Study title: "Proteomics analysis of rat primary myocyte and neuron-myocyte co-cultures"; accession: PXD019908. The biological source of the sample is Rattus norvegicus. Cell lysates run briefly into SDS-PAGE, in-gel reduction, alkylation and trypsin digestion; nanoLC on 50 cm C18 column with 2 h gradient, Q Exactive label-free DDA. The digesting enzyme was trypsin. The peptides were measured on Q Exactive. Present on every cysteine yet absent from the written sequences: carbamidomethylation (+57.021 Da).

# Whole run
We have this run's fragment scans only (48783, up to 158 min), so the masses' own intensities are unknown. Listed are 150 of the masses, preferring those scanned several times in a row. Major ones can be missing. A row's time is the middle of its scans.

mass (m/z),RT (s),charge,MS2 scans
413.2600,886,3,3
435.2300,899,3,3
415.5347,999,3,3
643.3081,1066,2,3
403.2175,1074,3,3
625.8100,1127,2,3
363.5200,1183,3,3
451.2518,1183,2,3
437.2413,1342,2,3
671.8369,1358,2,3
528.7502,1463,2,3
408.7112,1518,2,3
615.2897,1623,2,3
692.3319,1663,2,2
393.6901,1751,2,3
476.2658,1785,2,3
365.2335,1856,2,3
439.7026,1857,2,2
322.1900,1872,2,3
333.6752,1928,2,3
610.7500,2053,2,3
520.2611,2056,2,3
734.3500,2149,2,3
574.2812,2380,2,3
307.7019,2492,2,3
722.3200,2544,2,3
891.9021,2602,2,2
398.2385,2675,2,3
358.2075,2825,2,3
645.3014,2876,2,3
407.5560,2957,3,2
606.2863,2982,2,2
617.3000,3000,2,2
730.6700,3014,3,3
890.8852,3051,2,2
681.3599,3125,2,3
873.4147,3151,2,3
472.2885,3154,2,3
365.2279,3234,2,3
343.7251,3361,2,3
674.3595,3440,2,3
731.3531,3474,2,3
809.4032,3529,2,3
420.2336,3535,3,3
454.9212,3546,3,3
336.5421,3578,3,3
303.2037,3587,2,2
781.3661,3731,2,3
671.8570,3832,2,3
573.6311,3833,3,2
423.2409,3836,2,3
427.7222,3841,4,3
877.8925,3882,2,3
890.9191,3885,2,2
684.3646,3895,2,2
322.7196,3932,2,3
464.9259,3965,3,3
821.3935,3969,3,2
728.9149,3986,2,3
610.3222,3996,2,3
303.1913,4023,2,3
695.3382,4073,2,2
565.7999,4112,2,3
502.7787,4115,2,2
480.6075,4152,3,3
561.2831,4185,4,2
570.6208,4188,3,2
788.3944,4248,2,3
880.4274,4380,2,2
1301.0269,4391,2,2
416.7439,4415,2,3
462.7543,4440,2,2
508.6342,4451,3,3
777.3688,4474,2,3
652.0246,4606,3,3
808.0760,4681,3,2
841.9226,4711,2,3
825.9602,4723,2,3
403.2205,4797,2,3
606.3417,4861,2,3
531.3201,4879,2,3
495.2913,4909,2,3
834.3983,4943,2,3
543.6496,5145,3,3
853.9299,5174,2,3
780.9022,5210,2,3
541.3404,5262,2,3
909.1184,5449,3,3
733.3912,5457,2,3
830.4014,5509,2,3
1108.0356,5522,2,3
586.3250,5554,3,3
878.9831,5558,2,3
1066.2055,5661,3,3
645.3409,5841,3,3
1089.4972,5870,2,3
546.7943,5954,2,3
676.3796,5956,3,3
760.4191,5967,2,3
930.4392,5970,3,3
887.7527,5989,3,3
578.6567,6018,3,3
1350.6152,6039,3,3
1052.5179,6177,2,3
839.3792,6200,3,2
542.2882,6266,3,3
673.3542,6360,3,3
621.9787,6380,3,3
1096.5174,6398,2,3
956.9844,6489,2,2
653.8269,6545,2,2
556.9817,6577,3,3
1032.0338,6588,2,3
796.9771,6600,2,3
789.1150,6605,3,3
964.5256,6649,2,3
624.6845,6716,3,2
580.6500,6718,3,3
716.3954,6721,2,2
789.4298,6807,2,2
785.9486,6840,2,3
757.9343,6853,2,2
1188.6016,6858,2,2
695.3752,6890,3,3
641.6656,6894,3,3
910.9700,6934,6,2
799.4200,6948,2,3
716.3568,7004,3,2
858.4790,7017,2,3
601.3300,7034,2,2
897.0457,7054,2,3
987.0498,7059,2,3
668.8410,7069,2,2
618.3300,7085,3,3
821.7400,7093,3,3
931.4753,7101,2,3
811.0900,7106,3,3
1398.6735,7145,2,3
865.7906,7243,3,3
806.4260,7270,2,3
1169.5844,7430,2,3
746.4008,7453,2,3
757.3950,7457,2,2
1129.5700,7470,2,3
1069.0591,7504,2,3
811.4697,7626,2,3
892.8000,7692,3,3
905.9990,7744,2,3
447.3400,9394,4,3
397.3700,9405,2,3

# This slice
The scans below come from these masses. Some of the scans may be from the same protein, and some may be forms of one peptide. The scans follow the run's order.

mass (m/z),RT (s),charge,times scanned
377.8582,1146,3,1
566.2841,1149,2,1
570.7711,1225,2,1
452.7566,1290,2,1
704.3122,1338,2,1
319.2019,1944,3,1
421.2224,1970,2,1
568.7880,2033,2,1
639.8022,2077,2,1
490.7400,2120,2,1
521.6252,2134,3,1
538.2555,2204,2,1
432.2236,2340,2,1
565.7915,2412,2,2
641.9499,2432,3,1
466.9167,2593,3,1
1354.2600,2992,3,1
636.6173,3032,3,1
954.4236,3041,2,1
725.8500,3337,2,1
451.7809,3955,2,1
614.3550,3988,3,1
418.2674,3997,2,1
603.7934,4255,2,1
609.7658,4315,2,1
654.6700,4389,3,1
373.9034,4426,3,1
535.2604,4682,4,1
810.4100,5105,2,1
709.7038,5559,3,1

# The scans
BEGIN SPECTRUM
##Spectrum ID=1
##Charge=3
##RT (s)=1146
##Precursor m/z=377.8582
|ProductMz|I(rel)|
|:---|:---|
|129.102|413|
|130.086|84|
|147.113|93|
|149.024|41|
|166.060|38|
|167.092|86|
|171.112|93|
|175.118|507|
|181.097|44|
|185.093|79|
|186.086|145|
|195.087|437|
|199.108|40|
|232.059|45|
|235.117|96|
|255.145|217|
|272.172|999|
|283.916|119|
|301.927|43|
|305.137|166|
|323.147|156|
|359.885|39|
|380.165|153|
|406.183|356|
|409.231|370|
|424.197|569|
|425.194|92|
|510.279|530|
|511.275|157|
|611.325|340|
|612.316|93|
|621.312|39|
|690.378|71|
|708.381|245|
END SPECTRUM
Peak annotations: 175.12 is y1 | 272.17 is y2 | 409.23 is y3 | 510.28 is y4 | 611.33 is y5 | 708.38 is y6 | 195.09 is b2 | 323.15 is b3 | 424.20 is b4 | 255.15 is y2-NH3 | 305.14 is b3-H2O | 406.18 is b4-H2O | 167.09 is a2 | 171.11 is TP-CO internal | 181.10 is TP-H2O internal | 186.09 is GQ internal | 199.11 is TP internal | 235.12 is HP internal
Putative peptide: HGQTPTTHPR
Conf.: very strong
Protein: a variant or close relative of Muscular LMNA-interacting protein (Mlip, A0A096MK47)

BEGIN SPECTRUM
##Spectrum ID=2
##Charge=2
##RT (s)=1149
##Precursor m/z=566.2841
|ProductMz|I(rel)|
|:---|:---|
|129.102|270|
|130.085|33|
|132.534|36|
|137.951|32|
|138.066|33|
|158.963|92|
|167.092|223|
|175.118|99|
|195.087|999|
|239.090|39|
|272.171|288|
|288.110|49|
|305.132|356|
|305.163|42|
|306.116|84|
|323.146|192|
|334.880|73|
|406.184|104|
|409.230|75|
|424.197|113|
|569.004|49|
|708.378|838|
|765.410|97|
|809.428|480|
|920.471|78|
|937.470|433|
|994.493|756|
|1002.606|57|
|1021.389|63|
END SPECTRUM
The same neutral mass as scan 1, at another charge and at about the same time. Shared peaks include scan 1's b2, b3, b4, y1, y2, y3 and y6.
Peak annotations: 175.12 is y1 | 272.17 is y2 | 409.23 is y3 | 708.38 is y6 | 809.43 is y7 | 937.47 is y8 | 994.49 is y9 | 195.09 is b2 | 323.15 is b3 | 424.20 is b4 | 920.47 is y8-NH3 | 305.13 is b3-H2O | 306.12 is b3-NH3 | 406.18 is b4-H2O | 167.09 is a2
Putative peptide: HGQTPTTHPR
Conf.: very strong
Protein: a variant or close relative of Muscular LMNA-interacting protein (Mlip, A0A096MK47)

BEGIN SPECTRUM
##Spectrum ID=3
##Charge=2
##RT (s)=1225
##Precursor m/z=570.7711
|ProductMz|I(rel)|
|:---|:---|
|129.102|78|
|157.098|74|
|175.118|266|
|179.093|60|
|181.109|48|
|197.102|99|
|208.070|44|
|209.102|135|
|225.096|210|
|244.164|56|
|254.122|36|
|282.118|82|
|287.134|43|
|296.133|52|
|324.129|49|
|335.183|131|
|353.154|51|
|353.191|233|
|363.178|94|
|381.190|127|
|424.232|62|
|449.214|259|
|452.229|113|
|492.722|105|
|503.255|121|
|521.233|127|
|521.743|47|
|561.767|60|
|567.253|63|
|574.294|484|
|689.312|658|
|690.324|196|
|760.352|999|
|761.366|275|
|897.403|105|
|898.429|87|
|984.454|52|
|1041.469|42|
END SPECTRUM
Peak annotations: 175.12 is y1 | 503.26 is y4 | 574.29 is y5 | 689.31 is y6 | 760.35 is y7 | 897.40 is y8 | 449.21 is y8++ | 984.45 is y9 | 492.72 is y9++ | 1041.47 is y10 | 521.23 is y10++ | 157.10 is b2 | 381.19 is b4 | 452.23 is b5 | 567.25 is b6 | 287.13 is y2-NH3 | 363.18 is b4-H2O | 129.10 is a2 | 353.19 is a4 | 424.23 is a5 | 561.77 is prec-H2O++ | 181.11 is HA-CO internal | 197.10 is SH-CO internal | 209.10 is HA internal | 225.10 is SH internal | 282.12 is GSH internal | 296.13 is SHA internal | 324.13 is HAD internal | 353.15 is GSHA internal
Putative peptide: VGSHADAAQER
Conf.: very strong
Protein: Caveolae-associated protein 3 (Cavin3, Q9Z1H9)

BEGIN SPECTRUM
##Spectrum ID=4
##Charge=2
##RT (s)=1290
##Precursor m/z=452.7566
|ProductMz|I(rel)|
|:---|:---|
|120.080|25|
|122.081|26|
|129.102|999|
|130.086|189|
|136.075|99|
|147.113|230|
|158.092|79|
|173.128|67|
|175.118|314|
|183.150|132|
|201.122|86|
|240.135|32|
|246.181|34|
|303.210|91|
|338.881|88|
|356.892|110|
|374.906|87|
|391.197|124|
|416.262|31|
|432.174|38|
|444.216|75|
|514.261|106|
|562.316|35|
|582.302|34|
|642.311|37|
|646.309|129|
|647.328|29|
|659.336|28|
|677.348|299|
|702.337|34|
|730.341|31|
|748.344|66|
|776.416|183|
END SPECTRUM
Peak annotations: 147.11 is y1 | 246.18 is y2 | 562.32 is y5 | 677.35 is y6 | 776.42 is y7 | 659.34 is b6 | 129.10 is y1-H2O | 130.09 is y1-NH3 | 642.31 is b6-NH3 | 432.17 is DSTQ internal
Putative peptide: KVDSTQVK
Conf.: very strong
Protein: Cation-independent mannose-6-phosphate receptor (Igf2r, G3V824)

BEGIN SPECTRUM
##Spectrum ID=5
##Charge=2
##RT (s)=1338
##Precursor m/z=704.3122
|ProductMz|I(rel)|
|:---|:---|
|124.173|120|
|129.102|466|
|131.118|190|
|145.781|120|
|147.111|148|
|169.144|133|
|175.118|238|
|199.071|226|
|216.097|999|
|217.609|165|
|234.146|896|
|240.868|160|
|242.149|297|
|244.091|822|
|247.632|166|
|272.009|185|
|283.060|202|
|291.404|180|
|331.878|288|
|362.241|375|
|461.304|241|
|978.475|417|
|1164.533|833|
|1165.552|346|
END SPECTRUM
Peak annotations: 147.11 is y1 | 234.15 is y2 | 362.24 is y3 | 461.30 is y4 | 978.48 is y9 | 1164.53 is y11 | 244.09 is b2 | 129.10 is y1-H2O | 216.10 is a2
Putative peptide: NEGEGDSEEVKSK
Conf.: very strong
Protein: CAAX prenyl protease (Zmpste24, A6IS04)

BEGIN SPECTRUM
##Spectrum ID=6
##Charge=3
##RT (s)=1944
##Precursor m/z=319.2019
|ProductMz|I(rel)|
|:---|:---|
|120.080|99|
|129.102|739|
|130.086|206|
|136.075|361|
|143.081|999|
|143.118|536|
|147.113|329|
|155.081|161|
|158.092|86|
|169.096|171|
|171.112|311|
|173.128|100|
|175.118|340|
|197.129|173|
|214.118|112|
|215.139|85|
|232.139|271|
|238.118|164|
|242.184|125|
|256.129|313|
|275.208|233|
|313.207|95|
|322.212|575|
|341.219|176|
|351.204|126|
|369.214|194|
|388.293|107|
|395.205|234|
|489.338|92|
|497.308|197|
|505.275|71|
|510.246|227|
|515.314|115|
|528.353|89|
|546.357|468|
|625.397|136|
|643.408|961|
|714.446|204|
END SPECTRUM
Peak annotations: 147.11 is y1 | 275.21 is y2 | 388.29 is y3 | 489.34 is y4 | 546.36 is y5 | 643.41 is y6 | 322.21 is y6++ | 714.45 is y7 | 171.11 is b2 | 129.10 is y1-H2O | 130.09 is y1-NH3 | 528.35 is y5-H2O | 625.40 is y6-H2O | 313.21 is y6-H2O++ | 143.12 is a2 | 143.08 is AA internal | 155.08 is PG internal | 169.10 is AP internal | 197.13 is TL-H2O internal | 214.12 is AAA internal | 215.14 is TL internal | 238.12 is PGT-H2O internal | 242.18 is LK internal | 256.13 is PGT internal | 369.21 is PGTL internal | 497.31 is PGTLK internal
Putative peptide: VAAAPGTLKK
Conf.: very strong
Protein: a variant or close relative of Large ribosomal subunit protein uL30 (Rpl7, P05426)

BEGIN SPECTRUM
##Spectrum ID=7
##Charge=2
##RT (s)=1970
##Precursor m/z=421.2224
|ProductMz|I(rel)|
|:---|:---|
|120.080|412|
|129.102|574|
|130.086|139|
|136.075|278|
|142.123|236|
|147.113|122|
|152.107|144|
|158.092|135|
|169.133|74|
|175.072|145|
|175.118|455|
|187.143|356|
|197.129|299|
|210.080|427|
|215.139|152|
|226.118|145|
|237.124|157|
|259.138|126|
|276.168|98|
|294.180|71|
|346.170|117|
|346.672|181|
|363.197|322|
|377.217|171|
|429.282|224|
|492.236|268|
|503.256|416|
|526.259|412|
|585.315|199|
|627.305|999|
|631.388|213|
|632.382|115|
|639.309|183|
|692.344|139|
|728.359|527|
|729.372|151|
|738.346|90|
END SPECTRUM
Peak annotations: 175.12 is y1 | 276.17 is y2 | 363.20 is y3 | 526.26 is y4 | 627.31 is y5 | 728.36 is y6 | 215.14 is b2 | 158.09 is y1-NH3 | 259.14 is y2-NH3 | 346.17 is y3-NH3 | 197.13 is b2-H2O | 187.14 is a2 | 136.08 is immonium Y
Putative peptide: LTTYSTR
Conf.: very strong
Protein: Cation-independent mannose-6-phosphate receptor (Igf2r, G3V824)

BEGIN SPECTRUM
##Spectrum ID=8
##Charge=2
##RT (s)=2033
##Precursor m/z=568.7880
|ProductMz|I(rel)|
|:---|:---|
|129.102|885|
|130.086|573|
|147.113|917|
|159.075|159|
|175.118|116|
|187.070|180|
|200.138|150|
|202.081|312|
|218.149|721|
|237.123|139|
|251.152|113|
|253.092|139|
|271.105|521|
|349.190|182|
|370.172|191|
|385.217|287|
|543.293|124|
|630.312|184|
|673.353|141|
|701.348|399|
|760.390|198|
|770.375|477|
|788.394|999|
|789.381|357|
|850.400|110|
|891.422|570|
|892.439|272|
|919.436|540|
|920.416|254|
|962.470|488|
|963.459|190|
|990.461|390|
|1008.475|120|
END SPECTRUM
Peak annotations: 147.11 is y1 | 218.15 is y2 | 349.19 is y3 | 385.22 is b3 | 543.29 is b5 | 630.31 is b6 | 701.35 is b7 | 788.39 is b8 | 919.44 is b9 | 990.46 is b10 | 129.10 is y1-H2O | 130.09 is y1-NH3 | 200.14 is y2-H2O | 962.47 is y10-H2O | 963.46 is y10-NH3 | 770.38 is b8-H2O | 760.39 is a8 | 159.08 is SA internal
Putative peptide: RLDSASASMAK
Conf.: very strong
Protein: Long-chain specific acyl-CoA dehydrogenase, mitochondrial (Acadl, P15650)

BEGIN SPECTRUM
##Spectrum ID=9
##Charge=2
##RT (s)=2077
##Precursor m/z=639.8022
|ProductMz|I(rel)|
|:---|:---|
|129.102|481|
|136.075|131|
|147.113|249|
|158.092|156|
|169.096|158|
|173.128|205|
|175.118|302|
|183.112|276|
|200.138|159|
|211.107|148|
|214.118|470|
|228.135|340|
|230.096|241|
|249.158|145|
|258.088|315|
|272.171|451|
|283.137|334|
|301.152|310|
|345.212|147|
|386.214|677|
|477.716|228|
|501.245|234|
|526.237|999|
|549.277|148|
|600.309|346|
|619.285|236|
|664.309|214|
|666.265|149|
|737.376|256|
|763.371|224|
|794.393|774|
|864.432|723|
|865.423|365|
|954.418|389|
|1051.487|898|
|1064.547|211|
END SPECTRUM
Peak annotations: 175.12 is y1 | 272.17 is y2 | 386.21 is y3 | 501.25 is y4 | 600.31 is y5 | 737.38 is y6 | 794.39 is y7 | 954.42 is y8 | 477.72 is y8++ | 1051.49 is y9 | 526.24 is y9++ | 228.14 is b2 | 158.09 is y1-NH3 | 211.11 is b2-NH3 | 200.14 is a2 | 666.27 is PCGHVD internal
Putative peptide: INPCGHVDNPR
Conf.: very strong
Protein: Cation-independent mannose-6-phosphate receptor (Igf2r, G3V824)

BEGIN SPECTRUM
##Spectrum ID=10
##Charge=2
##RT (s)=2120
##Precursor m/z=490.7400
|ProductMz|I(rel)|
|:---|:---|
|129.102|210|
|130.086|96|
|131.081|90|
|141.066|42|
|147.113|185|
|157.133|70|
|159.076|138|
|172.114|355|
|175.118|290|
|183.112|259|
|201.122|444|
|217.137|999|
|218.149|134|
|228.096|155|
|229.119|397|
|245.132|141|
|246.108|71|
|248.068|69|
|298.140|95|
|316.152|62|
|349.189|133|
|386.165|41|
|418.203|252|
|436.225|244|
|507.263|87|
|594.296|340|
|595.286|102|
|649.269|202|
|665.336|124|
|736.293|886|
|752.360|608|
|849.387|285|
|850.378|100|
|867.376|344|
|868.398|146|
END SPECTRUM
Relative to scan 8, the neutral mass is about 156.10 Da lighter. Recurring here: that scan's y1, y2 and y3. Moved by the same mass: scan 8's b3 to 229.12 (b2 here).
Peak annotations: 147.11 is y1 | 218.15 is y2 | 349.19 is y3 | 436.23 is y4 | 507.26 is y5 | 594.30 is y6 | 665.34 is y7 | 752.36 is y8 | 867.38 is y9 | 229.12 is b2 | 316.15 is b3 | 129.10 is y1-H2O | 130.09 is y1-NH3 | 245.13 is y5-H2O++ | 849.39 is y9-H2O | 850.38 is y9-NH3 | 298.14 is b3-H2O | 201.12 is a2 | 131.08 is SA-CO internal | 141.07 is SA-H2O internal | 159.08 is SA internal | 246.11 is SAS internal
Putative peptide: LDSASASMAK
Conf.: very strong
Protein: Long-chain specific acyl-CoA dehydrogenase, mitochondrial (Acadl, P15650)

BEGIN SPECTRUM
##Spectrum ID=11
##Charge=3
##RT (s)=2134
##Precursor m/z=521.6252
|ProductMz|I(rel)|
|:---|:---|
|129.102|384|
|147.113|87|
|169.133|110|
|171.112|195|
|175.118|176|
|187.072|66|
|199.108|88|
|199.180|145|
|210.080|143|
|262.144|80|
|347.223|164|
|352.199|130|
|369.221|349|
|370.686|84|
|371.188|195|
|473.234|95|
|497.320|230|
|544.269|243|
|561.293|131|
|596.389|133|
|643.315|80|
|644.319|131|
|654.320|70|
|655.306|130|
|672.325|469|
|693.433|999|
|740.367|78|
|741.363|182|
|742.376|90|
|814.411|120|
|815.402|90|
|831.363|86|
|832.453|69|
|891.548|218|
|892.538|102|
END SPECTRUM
Peak annotations: 175.12 is y1 | 369.22 is y3 | 497.32 is y4 | 596.39 is y5 | 693.43 is y6 | 347.22 is y6++ | 891.55 is y8 | 473.23 is b5 | 544.27 is b6 | 672.33 is b7 | 352.20 is y3-NH3 | 654.32 is b7-H2O | 655.31 is b7-NH3 | 171.11 is PT-CO internal | 199.11 is PT internal
Putative peptide: KGSEAAQPTPVKPPR
Conf.: very strong
Protein: Caveolae-associated protein 3 (Cavin3, Q9Z1H9)

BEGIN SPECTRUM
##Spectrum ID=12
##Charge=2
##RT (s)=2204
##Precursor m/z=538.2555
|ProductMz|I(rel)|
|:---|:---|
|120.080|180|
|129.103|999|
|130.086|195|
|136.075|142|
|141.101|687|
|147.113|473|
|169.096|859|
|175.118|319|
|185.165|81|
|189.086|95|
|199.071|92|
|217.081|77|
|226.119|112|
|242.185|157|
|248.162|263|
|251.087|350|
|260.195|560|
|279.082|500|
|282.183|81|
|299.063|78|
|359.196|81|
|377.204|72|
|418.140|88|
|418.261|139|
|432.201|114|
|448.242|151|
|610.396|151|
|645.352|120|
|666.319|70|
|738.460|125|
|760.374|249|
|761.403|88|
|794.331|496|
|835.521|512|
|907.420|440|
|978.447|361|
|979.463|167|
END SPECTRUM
Peak annotations: 147.11 is y1 | 248.16 is y2 | 377.20 is y3 | 448.24 is y4 | 794.33 is y7 | 907.42 is y8 | 978.45 is y9 | 169.10 is b2 | 282.18 is b3 | 129.10 is y1-H2O | 130.09 is y1-NH3 | 359.20 is y3-H2O | 141.10 is a2 | 418.14 is GCEA internal
Putative peptide: PALGCEAETK
Conf.: very strong
Protein: Cation-independent mannose-6-phosphate receptor (Igf2r, G3V824)

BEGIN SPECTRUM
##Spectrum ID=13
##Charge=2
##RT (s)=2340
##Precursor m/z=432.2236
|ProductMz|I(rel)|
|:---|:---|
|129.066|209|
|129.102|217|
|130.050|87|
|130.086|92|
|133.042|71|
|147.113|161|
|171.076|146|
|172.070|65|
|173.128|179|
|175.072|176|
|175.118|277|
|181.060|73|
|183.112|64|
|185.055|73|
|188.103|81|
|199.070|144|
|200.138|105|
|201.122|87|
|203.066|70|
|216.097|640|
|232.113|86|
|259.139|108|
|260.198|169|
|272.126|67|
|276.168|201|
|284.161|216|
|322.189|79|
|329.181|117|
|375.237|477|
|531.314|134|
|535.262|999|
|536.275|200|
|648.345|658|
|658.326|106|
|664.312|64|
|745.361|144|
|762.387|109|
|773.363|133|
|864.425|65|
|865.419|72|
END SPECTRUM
Peak annotations: 175.12 is y1 | 276.17 is y2 | 375.24 is y3 | 535.26 is y4 | 648.35 is y5 | 762.39 is y6 | 216.10 is b2 | 329.18 is b3 | 259.14 is y2-NH3 | 745.36 is y6-NH3 | 199.07 is b2-NH3 | 188.10 is a2 | 173.13 is VT-CO internal | 183.11 is VT-H2O internal | 201.12 is VT internal | 133.04 is immonium C(cam)
Putative peptide: TNICVTR
Conf.: very strong
Protein: Long-chain specific acyl-CoA dehydrogenase, mitochondrial (Acadl, P15650)

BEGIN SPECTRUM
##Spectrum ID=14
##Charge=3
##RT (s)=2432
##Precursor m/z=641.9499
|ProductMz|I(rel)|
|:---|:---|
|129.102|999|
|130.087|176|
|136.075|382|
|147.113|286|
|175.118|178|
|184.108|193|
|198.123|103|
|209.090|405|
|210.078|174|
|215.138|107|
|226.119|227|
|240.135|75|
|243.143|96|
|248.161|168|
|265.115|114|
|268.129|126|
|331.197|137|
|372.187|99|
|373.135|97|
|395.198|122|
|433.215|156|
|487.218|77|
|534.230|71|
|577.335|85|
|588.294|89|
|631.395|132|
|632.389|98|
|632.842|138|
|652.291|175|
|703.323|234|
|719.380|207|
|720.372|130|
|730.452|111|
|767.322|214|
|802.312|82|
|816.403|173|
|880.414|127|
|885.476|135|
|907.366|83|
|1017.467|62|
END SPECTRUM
Peak annotations: 147.11 is y1 | 248.16 is y2 | 395.20 is y3 | 652.29 is y6 | 767.32 is y7 | 880.41 is y8 | 1017.47 is y9 | 243.14 is b2 | 372.19 is b3 | 487.22 is b4 | 907.37 is b7 | 129.10 is y1-H2O | 130.09 is y1-NH3 | 331.20 is y3-CH4SO | 703.32 is y7-CH4SO | 226.12 is b2-NH3 | 373.14 is EDQ internal | 136.08 is immonium Y
Putative peptide: NKEDQYEHLDAADM[Oxidation]TK
Conf.: very strong
Protein: Heat shock 70 kDa protein 4 (Hspa4, O88600)

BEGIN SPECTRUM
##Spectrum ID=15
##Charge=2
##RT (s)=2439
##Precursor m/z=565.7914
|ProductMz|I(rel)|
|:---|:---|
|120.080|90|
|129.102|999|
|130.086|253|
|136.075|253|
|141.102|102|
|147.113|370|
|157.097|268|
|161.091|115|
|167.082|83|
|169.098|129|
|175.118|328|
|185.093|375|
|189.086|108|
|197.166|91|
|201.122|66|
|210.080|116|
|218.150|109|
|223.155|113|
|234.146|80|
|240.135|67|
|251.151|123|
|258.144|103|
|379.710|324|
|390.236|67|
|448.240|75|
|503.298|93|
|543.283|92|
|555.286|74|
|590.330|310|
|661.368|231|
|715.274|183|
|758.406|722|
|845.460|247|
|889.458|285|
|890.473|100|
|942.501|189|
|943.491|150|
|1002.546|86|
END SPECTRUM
Peak annotations: 175.12 is y1 | 503.30 is y5 | 590.33 is y6 | 661.37 is y7 | 758.41 is y8 | 379.71 is y8++ | 845.46 is y9 | 942.50 is y10 | 189.09 is b2 | 161.09 is a2 | 258.14 is a3
Putative peptide: TSPSPASGASLR
Conf.: very strong
Protein: Muscular LMNA-interacting protein (Mlip, A0A096MK47)

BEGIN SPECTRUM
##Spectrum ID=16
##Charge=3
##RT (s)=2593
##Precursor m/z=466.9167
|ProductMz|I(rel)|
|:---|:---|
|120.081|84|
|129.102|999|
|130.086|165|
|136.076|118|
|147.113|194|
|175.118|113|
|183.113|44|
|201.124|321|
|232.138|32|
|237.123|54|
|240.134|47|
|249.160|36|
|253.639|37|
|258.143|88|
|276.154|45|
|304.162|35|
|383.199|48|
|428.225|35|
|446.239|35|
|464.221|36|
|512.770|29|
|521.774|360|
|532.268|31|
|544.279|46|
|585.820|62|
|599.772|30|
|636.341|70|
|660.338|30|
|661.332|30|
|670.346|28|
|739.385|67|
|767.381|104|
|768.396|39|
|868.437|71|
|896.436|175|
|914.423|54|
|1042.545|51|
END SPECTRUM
Peak annotations: 147.11 is y1 | 276.15 is y2 | 464.22 is y4 | 660.34 is y6 | 1042.55 is y9 | 521.77 is y9++ | 585.82 is y10++ | 129.10 is y1-H2O | 130.09 is y1-NH3 | 258.14 is y2-H2O | 512.77 is y9-H2O++ | 201.12 is a2
Putative peptide: DLKPERPVGMEK
Conf.: very strong
Protein: Cation-independent mannose-6-phosphate receptor (Igf2r, G3V824)

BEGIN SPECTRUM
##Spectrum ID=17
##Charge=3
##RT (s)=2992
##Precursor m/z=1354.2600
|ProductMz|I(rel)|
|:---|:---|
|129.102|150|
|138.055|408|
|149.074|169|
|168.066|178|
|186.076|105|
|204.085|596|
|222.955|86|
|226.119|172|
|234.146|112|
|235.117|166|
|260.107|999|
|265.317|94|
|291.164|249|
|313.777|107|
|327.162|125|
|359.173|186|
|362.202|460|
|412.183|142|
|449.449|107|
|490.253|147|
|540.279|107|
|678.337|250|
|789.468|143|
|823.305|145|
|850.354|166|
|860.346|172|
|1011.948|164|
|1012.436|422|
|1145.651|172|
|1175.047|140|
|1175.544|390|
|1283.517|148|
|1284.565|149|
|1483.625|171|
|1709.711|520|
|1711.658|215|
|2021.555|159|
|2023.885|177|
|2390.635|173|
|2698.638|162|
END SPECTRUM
Peak annotations: 234.15 is y2 | 291.16 is y3 | 362.20 is y4 | 490.25 is y5 | 678.34 is y7 | 1283.52 is y12 | 1483.63 is y14 | 1011.95 is y19++ | 1175.05 is y22++ | 260.11 is b2 | 359.17 is b3 | 860.35 is b7 | 1709.71 is b14 | 129.10 is y1-H2O | 226.12 is QP internal | 235.12 is PH internal | 412.18 is PAEN internal | 540.28 is PAENK internal | 1175.54 is y22++ M+1
Putative peptide: MQVDQEEPHTEEQQPQTPAENKAESEEMETSQAGSK with an M+3 precursor
Conf.: weak
Runners-up: MQVDQEEPHTEEQQPQTPAEN[Deamidated]KAESEEMETSQAGSK with an M+2 precursor - very weak
Either deamidation, or the instrument picked a heavier isotope.
Protein: Heat shock 70 kDa protein 4 (Hspa4, O88600)

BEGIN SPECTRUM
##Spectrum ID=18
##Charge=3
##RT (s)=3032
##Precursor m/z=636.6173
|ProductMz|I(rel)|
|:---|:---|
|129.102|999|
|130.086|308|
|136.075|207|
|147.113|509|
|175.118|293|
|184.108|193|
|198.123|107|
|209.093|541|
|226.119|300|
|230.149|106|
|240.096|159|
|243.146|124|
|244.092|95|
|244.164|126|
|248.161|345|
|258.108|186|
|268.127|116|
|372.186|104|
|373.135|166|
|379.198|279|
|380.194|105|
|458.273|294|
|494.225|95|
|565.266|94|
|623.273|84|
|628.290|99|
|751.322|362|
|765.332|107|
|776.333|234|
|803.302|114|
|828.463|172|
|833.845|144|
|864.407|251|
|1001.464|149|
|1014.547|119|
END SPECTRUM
Against scan 14, this peptide measures about 16.00 Da lighter. Recurring here: that scan's b2, b3, y1 and y2. Shifted by that mass: that scan's y3 to 379.20, y7 to 751.32, y8 to 864.41, y9 to 1001.46.
Peak annotations: 147.11 is y1 | 248.16 is y2 | 379.20 is y3 | 494.23 is y4 | 565.27 is y5 | 751.32 is y7 | 864.41 is y8 | 1001.46 is y9 | 243.15 is b2 | 372.19 is b3 | 765.33 is b13++ | 129.10 is y1-H2O | 130.09 is y1-NH3 | 230.15 is y2-H2O | 226.12 is b2-NH3 | 244.09 is DQ internal | 258.11 is DAA internal | 373.14 is EDQ internal | 136.08 is immonium Y
Putative peptide: NKEDQYEHLDAADMTK
Conf.: very strong
Protein: Heat shock 70 kDa protein 4 (Hspa4, O88600)

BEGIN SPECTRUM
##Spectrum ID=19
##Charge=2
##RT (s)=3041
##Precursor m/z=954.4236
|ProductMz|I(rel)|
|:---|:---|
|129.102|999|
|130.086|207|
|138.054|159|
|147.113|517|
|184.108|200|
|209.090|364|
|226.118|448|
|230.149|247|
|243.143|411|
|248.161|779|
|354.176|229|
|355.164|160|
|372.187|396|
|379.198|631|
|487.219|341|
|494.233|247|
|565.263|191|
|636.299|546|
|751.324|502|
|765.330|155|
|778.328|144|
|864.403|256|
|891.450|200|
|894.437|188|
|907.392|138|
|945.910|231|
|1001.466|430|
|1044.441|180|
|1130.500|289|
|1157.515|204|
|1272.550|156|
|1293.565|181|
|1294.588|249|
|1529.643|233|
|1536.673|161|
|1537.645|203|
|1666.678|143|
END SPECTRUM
Same neutral mass as scan 18, at another charge and at about the same time. Shared peaks include scan 18's y1, y2, y3, y4, y5, y7, y8 and y9.
Peak annotations: 147.11 is y1 | 248.16 is y2 | 379.20 is y3 | 494.23 is y4 | 565.26 is y5 | 636.30 is y6 | 751.32 is y7 | 864.40 is y8 | 1001.47 is y9 | 1130.50 is y10 | 1293.57 is y11 | 1536.67 is y13 | 243.14 is b2 | 372.19 is b3 | 487.22 is b4 | 778.33 is b6 | 907.39 is b7 | 1044.44 is b8 | 1157.52 is b9 | 1272.55 is b10 | 1529.64 is b13 | 765.33 is b13++ | 129.10 is y1-H2O | 130.09 is y1-NH3 | 230.15 is y2-H2O | 226.12 is b2-NH3 | 354.18 is b3-H2O | 355.16 is b3-NH3 | 945.91 is prec-NH3++
Putative peptide: NKEDQYEHLDAADMTK
Conf.: very strong
Protein: Heat shock 70 kDa protein 4 (Hspa4, O88600)

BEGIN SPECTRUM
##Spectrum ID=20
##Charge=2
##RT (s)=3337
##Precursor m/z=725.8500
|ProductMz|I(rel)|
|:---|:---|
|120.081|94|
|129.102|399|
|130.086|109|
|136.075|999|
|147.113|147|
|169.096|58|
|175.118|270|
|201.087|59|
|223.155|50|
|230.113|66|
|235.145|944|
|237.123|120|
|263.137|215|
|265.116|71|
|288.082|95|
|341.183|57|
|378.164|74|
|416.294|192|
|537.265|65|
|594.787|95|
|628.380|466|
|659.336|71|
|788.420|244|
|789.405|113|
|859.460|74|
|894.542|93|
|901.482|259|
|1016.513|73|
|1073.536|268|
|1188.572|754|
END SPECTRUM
Peak annotations: 175.12 is y1 | 416.29 is y3 | 628.38 is y5 | 788.42 is y6 | 901.48 is y7 | 1016.51 is y8 | 1073.54 is y9 | 537.27 is y9++ | 1188.57 is y10 | 594.79 is y10++ | 263.14 is b2 | 378.16 is b3 | 235.15 is a2 | 288.08 is DGD internal | 341.18 is PDK internal | 136.08 is immonium Y
Putative peptide: YVDGDLCPDKIR
Conf.: very strong
Protein: Cation-independent mannose-6-phosphate receptor (Igf2r, G3V824)

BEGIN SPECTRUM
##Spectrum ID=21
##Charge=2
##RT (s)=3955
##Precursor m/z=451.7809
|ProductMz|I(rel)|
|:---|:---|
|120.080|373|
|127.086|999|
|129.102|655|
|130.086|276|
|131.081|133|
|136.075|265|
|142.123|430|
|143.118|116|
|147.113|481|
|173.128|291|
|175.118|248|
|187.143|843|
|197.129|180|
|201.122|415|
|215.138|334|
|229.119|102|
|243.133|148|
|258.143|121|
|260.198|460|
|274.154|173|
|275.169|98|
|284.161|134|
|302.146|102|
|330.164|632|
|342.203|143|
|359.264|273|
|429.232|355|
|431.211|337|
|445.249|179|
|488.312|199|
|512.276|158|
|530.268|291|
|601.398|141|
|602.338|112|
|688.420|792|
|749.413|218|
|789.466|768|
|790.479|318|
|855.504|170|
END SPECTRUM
Peak annotations: 147.11 is y1 | 260.20 is y2 | 359.26 is y3 | 488.31 is y4 | 601.40 is y5 | 688.42 is y6 | 789.47 is y7 | 215.14 is b2 | 129.10 is y1-H2O | 130.09 is y1-NH3 | 197.13 is b2-H2O | 284.16 is b3-H2O | 187.14 is a2 | 330.16 is SLE internal | 342.20 is LEV internal | 429.23 is SLEV internal | 431.21 is TSLE internal
Putative peptide: ITSLEVIK
Conf.: very strong
Protein: Platelet factor 4 (Pf4, P06765)

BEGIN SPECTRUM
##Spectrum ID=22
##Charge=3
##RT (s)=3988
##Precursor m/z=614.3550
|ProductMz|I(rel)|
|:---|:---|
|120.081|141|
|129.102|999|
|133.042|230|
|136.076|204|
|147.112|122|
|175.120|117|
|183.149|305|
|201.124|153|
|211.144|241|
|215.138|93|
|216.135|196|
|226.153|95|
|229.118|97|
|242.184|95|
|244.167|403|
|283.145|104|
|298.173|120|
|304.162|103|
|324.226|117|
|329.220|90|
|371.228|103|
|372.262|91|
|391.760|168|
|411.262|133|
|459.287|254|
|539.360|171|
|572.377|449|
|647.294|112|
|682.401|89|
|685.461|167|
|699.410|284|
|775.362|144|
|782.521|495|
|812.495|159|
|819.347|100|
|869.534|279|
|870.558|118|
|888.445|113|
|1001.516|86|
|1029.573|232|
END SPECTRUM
Peak annotations: 147.11 is y1 | 244.17 is y2 | 372.26 is y3 | 459.29 is y4 | 572.38 is y5 | 685.46 is y6 | 782.52 is y7 | 391.76 is y7++ | 869.53 is y8 | 1029.57 is y9 | 242.18 is b2 | 371.23 is b3 | 699.41 is b6 | 812.50 is b7 | 129.10 is y1-H2O | 226.15 is y2-H2O | 183.15 is PI-CO internal | 201.12 is IS internal | 211.14 is PI internal | 215.14 is LT internal | 216.14 is SK internal | 298.17 is SPI internal | 324.23 is PII internal | 329.22 is ISK internal | 411.26 is SPII internal | 133.04 is immonium C(cam)
Putative peptide: IKELTNICSPIISKPK
Conf.: very strong
Protein: Heat shock 70 kDa protein 4 (Hspa4, O88600)

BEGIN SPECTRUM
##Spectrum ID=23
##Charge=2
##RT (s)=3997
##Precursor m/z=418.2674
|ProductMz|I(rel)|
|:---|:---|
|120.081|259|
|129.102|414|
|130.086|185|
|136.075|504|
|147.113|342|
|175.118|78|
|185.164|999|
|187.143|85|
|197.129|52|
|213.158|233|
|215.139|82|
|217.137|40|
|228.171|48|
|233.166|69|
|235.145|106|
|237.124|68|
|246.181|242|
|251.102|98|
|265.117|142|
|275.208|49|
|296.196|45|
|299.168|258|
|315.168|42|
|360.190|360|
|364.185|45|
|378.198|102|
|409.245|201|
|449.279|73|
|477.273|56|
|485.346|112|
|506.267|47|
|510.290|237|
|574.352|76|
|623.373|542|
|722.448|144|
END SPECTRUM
Peak annotations: 147.11 is y1 | 246.18 is y2 | 409.25 is y3 | 510.29 is y4 | 623.37 is y5 | 722.45 is y6 | 213.16 is b2 | 129.10 is y1-H2O | 130.09 is y1-NH3 | 228.17 is y2-H2O | 185.16 is a2 | 187.14 is LT-CO internal | 197.13 is LT-H2O internal | 215.14 is LT internal | 237.12 is TY-CO internal | 265.12 is TY internal | 364.19 is TYV internal | 477.27 is VLTY internal | 136.08 is immonium Y
Putative peptide: LVLTYVK
Conf.: very strong
Protein: Cation-independent mannose-6-phosphate receptor (Igf2r, G3V824)

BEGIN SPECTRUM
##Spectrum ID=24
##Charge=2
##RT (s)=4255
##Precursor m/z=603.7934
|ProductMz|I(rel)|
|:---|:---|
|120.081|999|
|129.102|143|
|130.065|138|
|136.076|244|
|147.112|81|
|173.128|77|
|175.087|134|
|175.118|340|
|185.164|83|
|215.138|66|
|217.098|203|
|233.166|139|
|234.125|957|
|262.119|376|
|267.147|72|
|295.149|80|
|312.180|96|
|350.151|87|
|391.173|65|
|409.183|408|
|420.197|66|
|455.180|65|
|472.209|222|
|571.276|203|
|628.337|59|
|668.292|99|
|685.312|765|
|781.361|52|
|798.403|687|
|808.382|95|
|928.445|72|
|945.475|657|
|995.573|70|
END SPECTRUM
Peak annotations: 175.12 is y1 | 312.18 is y2 | 472.21 is y3 | 571.28 is y4 | 685.31 is y5 | 798.40 is y6 | 945.48 is y7 | 262.12 is b2 | 409.18 is b3 | 295.15 is y2-NH3 | 455.18 is y3-NH3 | 668.29 is y5-NH3 | 928.45 is y7-NH3 | 391.17 is b3-H2O | 234.13 is a2 | 120.08 is immonium F
Putative peptide: NFFINVCHR
Conf.: very strong
Protein: Cation-independent mannose-6-phosphate receptor (Igf2r, G3V824)

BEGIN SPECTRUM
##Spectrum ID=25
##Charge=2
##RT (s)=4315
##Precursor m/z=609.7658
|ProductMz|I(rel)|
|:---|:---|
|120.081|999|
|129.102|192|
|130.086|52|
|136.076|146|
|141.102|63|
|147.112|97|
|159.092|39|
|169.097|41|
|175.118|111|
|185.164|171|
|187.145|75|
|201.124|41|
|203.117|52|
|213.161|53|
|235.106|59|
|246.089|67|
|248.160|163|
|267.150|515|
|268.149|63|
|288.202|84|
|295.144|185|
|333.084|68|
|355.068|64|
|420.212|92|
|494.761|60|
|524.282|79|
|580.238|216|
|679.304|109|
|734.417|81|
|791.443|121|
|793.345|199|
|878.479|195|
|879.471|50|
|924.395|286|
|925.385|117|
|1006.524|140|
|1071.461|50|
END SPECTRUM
Peak annotations: 147.11 is y1 | 248.16 is y2 | 420.21 is y4 | 580.24 is y5 | 679.30 is y6 | 793.35 is y7 | 924.40 is y8 | 1071.46 is y9 | 295.14 is b2 | 129.10 is y1-H2O | 130.09 is y1-NH3 | 267.15 is a2 | 246.09 is MN internal | 333.08 is CGD internal | 120.08 is immonium F
Putative peptide: FFMNVCGDTK
Conf.: very strong
Protein: Cation-independent mannose-6-phosphate receptor (Igf2r, G3V824)
Further peaks fit a co-eluting peptide: LVQSGPLTTFR (2+), giving 175.12 is y1 | 213.16 is b2 | 524.28 is y4 | 734.42 is y6 | 791.44 is y7 | 1006.52 is y9

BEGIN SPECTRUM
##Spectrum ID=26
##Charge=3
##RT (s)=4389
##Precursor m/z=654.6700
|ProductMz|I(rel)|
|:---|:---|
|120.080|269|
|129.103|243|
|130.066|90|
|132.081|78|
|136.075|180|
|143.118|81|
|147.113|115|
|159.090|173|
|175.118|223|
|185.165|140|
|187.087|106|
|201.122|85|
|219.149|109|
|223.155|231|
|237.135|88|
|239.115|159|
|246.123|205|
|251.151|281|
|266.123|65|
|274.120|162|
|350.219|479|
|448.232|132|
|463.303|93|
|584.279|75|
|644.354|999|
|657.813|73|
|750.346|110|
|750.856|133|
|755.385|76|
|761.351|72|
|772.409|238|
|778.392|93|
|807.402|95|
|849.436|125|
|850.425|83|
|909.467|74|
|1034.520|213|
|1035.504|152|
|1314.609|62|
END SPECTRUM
Peak annotations: 175.12 is y1 | 448.23 is y3 | 644.35 is y5 | 772.41 is y6 | 909.47 is y7 | 750.35 is y12++ | 350.22 is b3 | 463.30 is b4 | 755.39 is y6-NH3 | 185.17 is a2 | 223.16 is HL-CO internal | 237.14 is VH internal | 239.12 is TH internal | 246.12 is WS-CO internal | 251.15 is HL internal | 266.12 is HQ internal | 274.12 is WS internal | 159.09 is immonium W
Putative peptide: LVHLWSSETHQPVWSR
Conf.: strong
Protein: Echinoderm microtubule-associated protein-like 2 (Eml2, Q6P6T4)

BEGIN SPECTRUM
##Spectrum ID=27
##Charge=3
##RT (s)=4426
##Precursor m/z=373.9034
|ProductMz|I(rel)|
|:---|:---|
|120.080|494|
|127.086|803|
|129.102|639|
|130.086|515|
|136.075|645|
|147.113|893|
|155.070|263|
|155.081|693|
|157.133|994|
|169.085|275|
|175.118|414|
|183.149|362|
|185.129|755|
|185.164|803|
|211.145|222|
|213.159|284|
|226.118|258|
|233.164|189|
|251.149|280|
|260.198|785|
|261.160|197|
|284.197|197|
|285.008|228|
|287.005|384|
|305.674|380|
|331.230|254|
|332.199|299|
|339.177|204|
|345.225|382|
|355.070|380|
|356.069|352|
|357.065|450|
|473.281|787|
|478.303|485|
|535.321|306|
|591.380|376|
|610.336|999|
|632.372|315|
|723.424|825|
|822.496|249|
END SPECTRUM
Peak annotations: 175.12 is y1 | 345.23 is y3 | 473.28 is y4 | 610.34 is y5 | 305.67 is y5++ | 723.42 is y6 | 822.50 is y7 | 185.13 is b2 | 157.13 is a2 | 284.20 is ALV internal
Putative peptide: LALVLHQLGR
Conf.: very strong
Protein: Tetratricopeptide repeat protein 7B (Ttc7b, A0A8I6A7F1)

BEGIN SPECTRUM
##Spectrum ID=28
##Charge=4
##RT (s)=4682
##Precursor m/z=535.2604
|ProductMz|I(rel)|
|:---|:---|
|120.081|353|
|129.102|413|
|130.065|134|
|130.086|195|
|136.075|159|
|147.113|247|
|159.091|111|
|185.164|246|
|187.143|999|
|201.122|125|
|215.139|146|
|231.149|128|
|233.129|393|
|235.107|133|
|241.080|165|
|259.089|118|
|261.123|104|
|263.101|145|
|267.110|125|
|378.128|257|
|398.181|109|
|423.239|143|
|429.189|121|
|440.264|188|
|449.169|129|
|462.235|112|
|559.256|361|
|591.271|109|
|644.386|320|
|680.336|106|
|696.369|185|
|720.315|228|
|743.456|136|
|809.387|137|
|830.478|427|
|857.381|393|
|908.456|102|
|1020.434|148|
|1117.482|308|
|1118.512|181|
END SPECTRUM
Peak annotations: 147.11 is y1 | 462.24 is y3 | 591.27 is y4 | 720.32 is y5 | 857.38 is y6 | 429.19 is y6++ | 1020.43 is y7 | 1117.48 is y8 | 559.26 is y8++ | 423.24 is b3 | 680.34 is b5 | 809.39 is b6 | 908.46 is b7 | 129.10 is y1-H2O | 130.09 is y1-NH3 | 398.18 is PYH internal | 120.08 is immonium F | 136.08 is immonium Y | 159.09 is immonium W
Putative peptide: KFFQEEVIPYHEEWEK
Conf.: very strong
Protein: Long-chain specific acyl-CoA dehydrogenase, mitochondrial (Acadl, P15650)

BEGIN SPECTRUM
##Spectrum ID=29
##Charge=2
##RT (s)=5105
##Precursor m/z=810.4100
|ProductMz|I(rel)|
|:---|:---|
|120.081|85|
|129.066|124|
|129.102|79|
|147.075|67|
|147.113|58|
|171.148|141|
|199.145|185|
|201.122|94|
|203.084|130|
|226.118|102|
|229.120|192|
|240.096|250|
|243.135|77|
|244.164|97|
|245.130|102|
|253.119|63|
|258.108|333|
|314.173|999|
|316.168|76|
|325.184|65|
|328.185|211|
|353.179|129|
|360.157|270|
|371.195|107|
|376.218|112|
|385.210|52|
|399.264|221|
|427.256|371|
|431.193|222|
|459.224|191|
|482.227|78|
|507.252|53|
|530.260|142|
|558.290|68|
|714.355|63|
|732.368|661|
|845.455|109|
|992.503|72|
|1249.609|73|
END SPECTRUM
Peak annotations: 147.11 is y1 | 376.22 is y4 | 507.25 is y5 | 732.37 is y7 | 845.46 is y8 | 1249.61 is y11 | 258.11 is b2 | 371.20 is b3 | 129.10 is y1-H2O | 714.36 is y7-H2O | 240.10 is b2-H2O | 353.18 is b3-H2O | 482.23 is b4-H2O | 120.08 is immonium F
Putative peptide: EQIEQFIPQMTAGK
Conf.: very strong
Protein: Long-chain specific acyl-CoA dehydrogenase, mitochondrial (Acadl, P15650)

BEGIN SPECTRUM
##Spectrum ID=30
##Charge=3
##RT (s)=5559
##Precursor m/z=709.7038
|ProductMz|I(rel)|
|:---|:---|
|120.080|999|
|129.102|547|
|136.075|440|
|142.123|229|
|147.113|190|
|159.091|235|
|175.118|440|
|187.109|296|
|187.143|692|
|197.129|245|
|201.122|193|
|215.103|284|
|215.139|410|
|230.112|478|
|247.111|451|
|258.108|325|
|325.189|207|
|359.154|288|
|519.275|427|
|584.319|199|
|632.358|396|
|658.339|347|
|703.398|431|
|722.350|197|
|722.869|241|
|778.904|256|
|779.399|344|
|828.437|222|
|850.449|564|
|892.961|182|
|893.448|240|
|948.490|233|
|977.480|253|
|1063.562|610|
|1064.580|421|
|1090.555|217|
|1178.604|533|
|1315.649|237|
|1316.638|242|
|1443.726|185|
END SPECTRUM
Peak annotations: 175.12 is y1 | 519.28 is y4 | 632.36 is y5 | 703.40 is y6 | 850.45 is y7 | 1063.56 is y10 | 1178.60 is y11 | 1315.65 is y12 | 658.34 is y12++ | 1443.73 is y14 | 722.35 is y14++ | 778.90 is y15++ | 828.44 is y16++ | 892.96 is y17++ | 215.14 is b2 | 948.49 is y18-NH3++ | 197.13 is b2-H2O | 325.19 is b3-H2O | 187.14 is a2 | 230.11 is TQ internal | 258.11 is QE internal | 359.15 is TQE internal | 120.08 is immonium F | 779.40 is y15++ M+1
Putative peptide: ITQEVLGAHDGGVFALCALR
Conf.: very strong
Protein: Echinoderm microtubule-associated protein-like 2 (Eml2, Q6P6T4)

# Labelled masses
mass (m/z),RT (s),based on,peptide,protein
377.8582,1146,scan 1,HGQTPTTHPR,a variant or close relative of Mlip
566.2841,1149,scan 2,HGQTPTTHPR,a variant or close relative of Mlip
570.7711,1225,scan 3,VGSHADAAQER,Cavin3
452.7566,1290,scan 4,KVDSTQVK,Igf2r
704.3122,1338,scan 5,NEGEGDSEEVKSK,Zmpste24
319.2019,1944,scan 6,VAAAPGTLKK,a variant or close relative of Rpl7
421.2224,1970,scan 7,LTTYSTR,Igf2r
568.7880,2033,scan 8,RLDSASASMAK,Acadl
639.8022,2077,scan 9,INPCGHVDNPR,Igf2r
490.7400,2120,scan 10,LDSASASMAK,Acadl
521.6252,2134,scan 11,KGSEAAQPTPVKPPR,Cavin3
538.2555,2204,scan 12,PALGCEAETK,Igf2r
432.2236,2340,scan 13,TNICVTR,Acadl
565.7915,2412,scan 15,TSPSPASGASLR,Mlip
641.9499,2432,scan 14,NKEDQYEHLDAADM[Oxidation]TK,Hspa4
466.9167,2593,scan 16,DLKPERPVGMEK,Igf2r
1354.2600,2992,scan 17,MQVDQEEPHTEEQQPQTPAENKAESEEMETSQAGSK with an M+3 precursor (uncertain),Hspa4
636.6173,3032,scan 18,NKEDQYEHLDAADMTK,Hspa4
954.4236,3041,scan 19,NKEDQYEHLDAADMTK,Hspa4
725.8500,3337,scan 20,YVDGDLCPDKIR,Igf2r
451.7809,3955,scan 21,ITSLEVIK,Pf4
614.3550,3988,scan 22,IKELTNICSPIISKPK,Hspa4
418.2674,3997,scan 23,LVLTYVK,Igf2r
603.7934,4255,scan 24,NFFINVCHR,Igf2r
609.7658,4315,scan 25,FFMNVCGDTK,Igf2r
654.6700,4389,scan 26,LVHLWSSETHQPVWSR,Eml2
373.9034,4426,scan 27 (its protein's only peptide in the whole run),LALVLHQLGR,Ttc7b (rests on one peptide)
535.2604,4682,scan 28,KFFQEEVIPYHEEWEK,Acadl
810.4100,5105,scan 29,EQIEQFIPQMTAGK,Acadl
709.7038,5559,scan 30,ITQEVLGAHDGGVFALCALR,Eml2

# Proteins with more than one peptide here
- Scans 1, 2 and 15: 2 peptides of Muscular LMNA-interacting protein (Mlip, A0A096MK47) or of its close relatives.
- Scans 3 and 11: 2 peptides of Caveolae-associated protein 3 (Cavin3, Q9Z1H9). These scans cover residues 88-98 and 197-211 of its 263 residues.
- Scans 4, 7, 9, 12, 16, 20, 23, 24 and 25: 9 peptides of Cation-independent mannose-6-phosphate receptor (Igf2r, G3V824). These scans cover residues 61-71, 253-259, 355-364, 379-386, 506-514, 874-880, 975-984, 990-1001 and 1446-1457 of its 2481 residues.
- Scans 8, 10, 13, 28 and 29: 5 peptides of Long-chain specific acyl-CoA dehydrogenase, mitochondrial (Acadl, P15650). These scans cover residues 66-81, 152-165, 339-345 and 359-369 of its 430 residues.
- Scans 14, 17, 18, 19 and 22: 3 peptides of Heat shock 70 kDa protein 4 (Hspa4, O88600). These scans cover residues 522-557, 718-733 and 772-787 of its 840 residues.
- Scans 26 and 30: 2 peptides of Echinoderm microtubule-associated protein-like 2 (Eml2, Q6P6T4). These scans cover residues 285-304 and 400-415 of its 649 residues.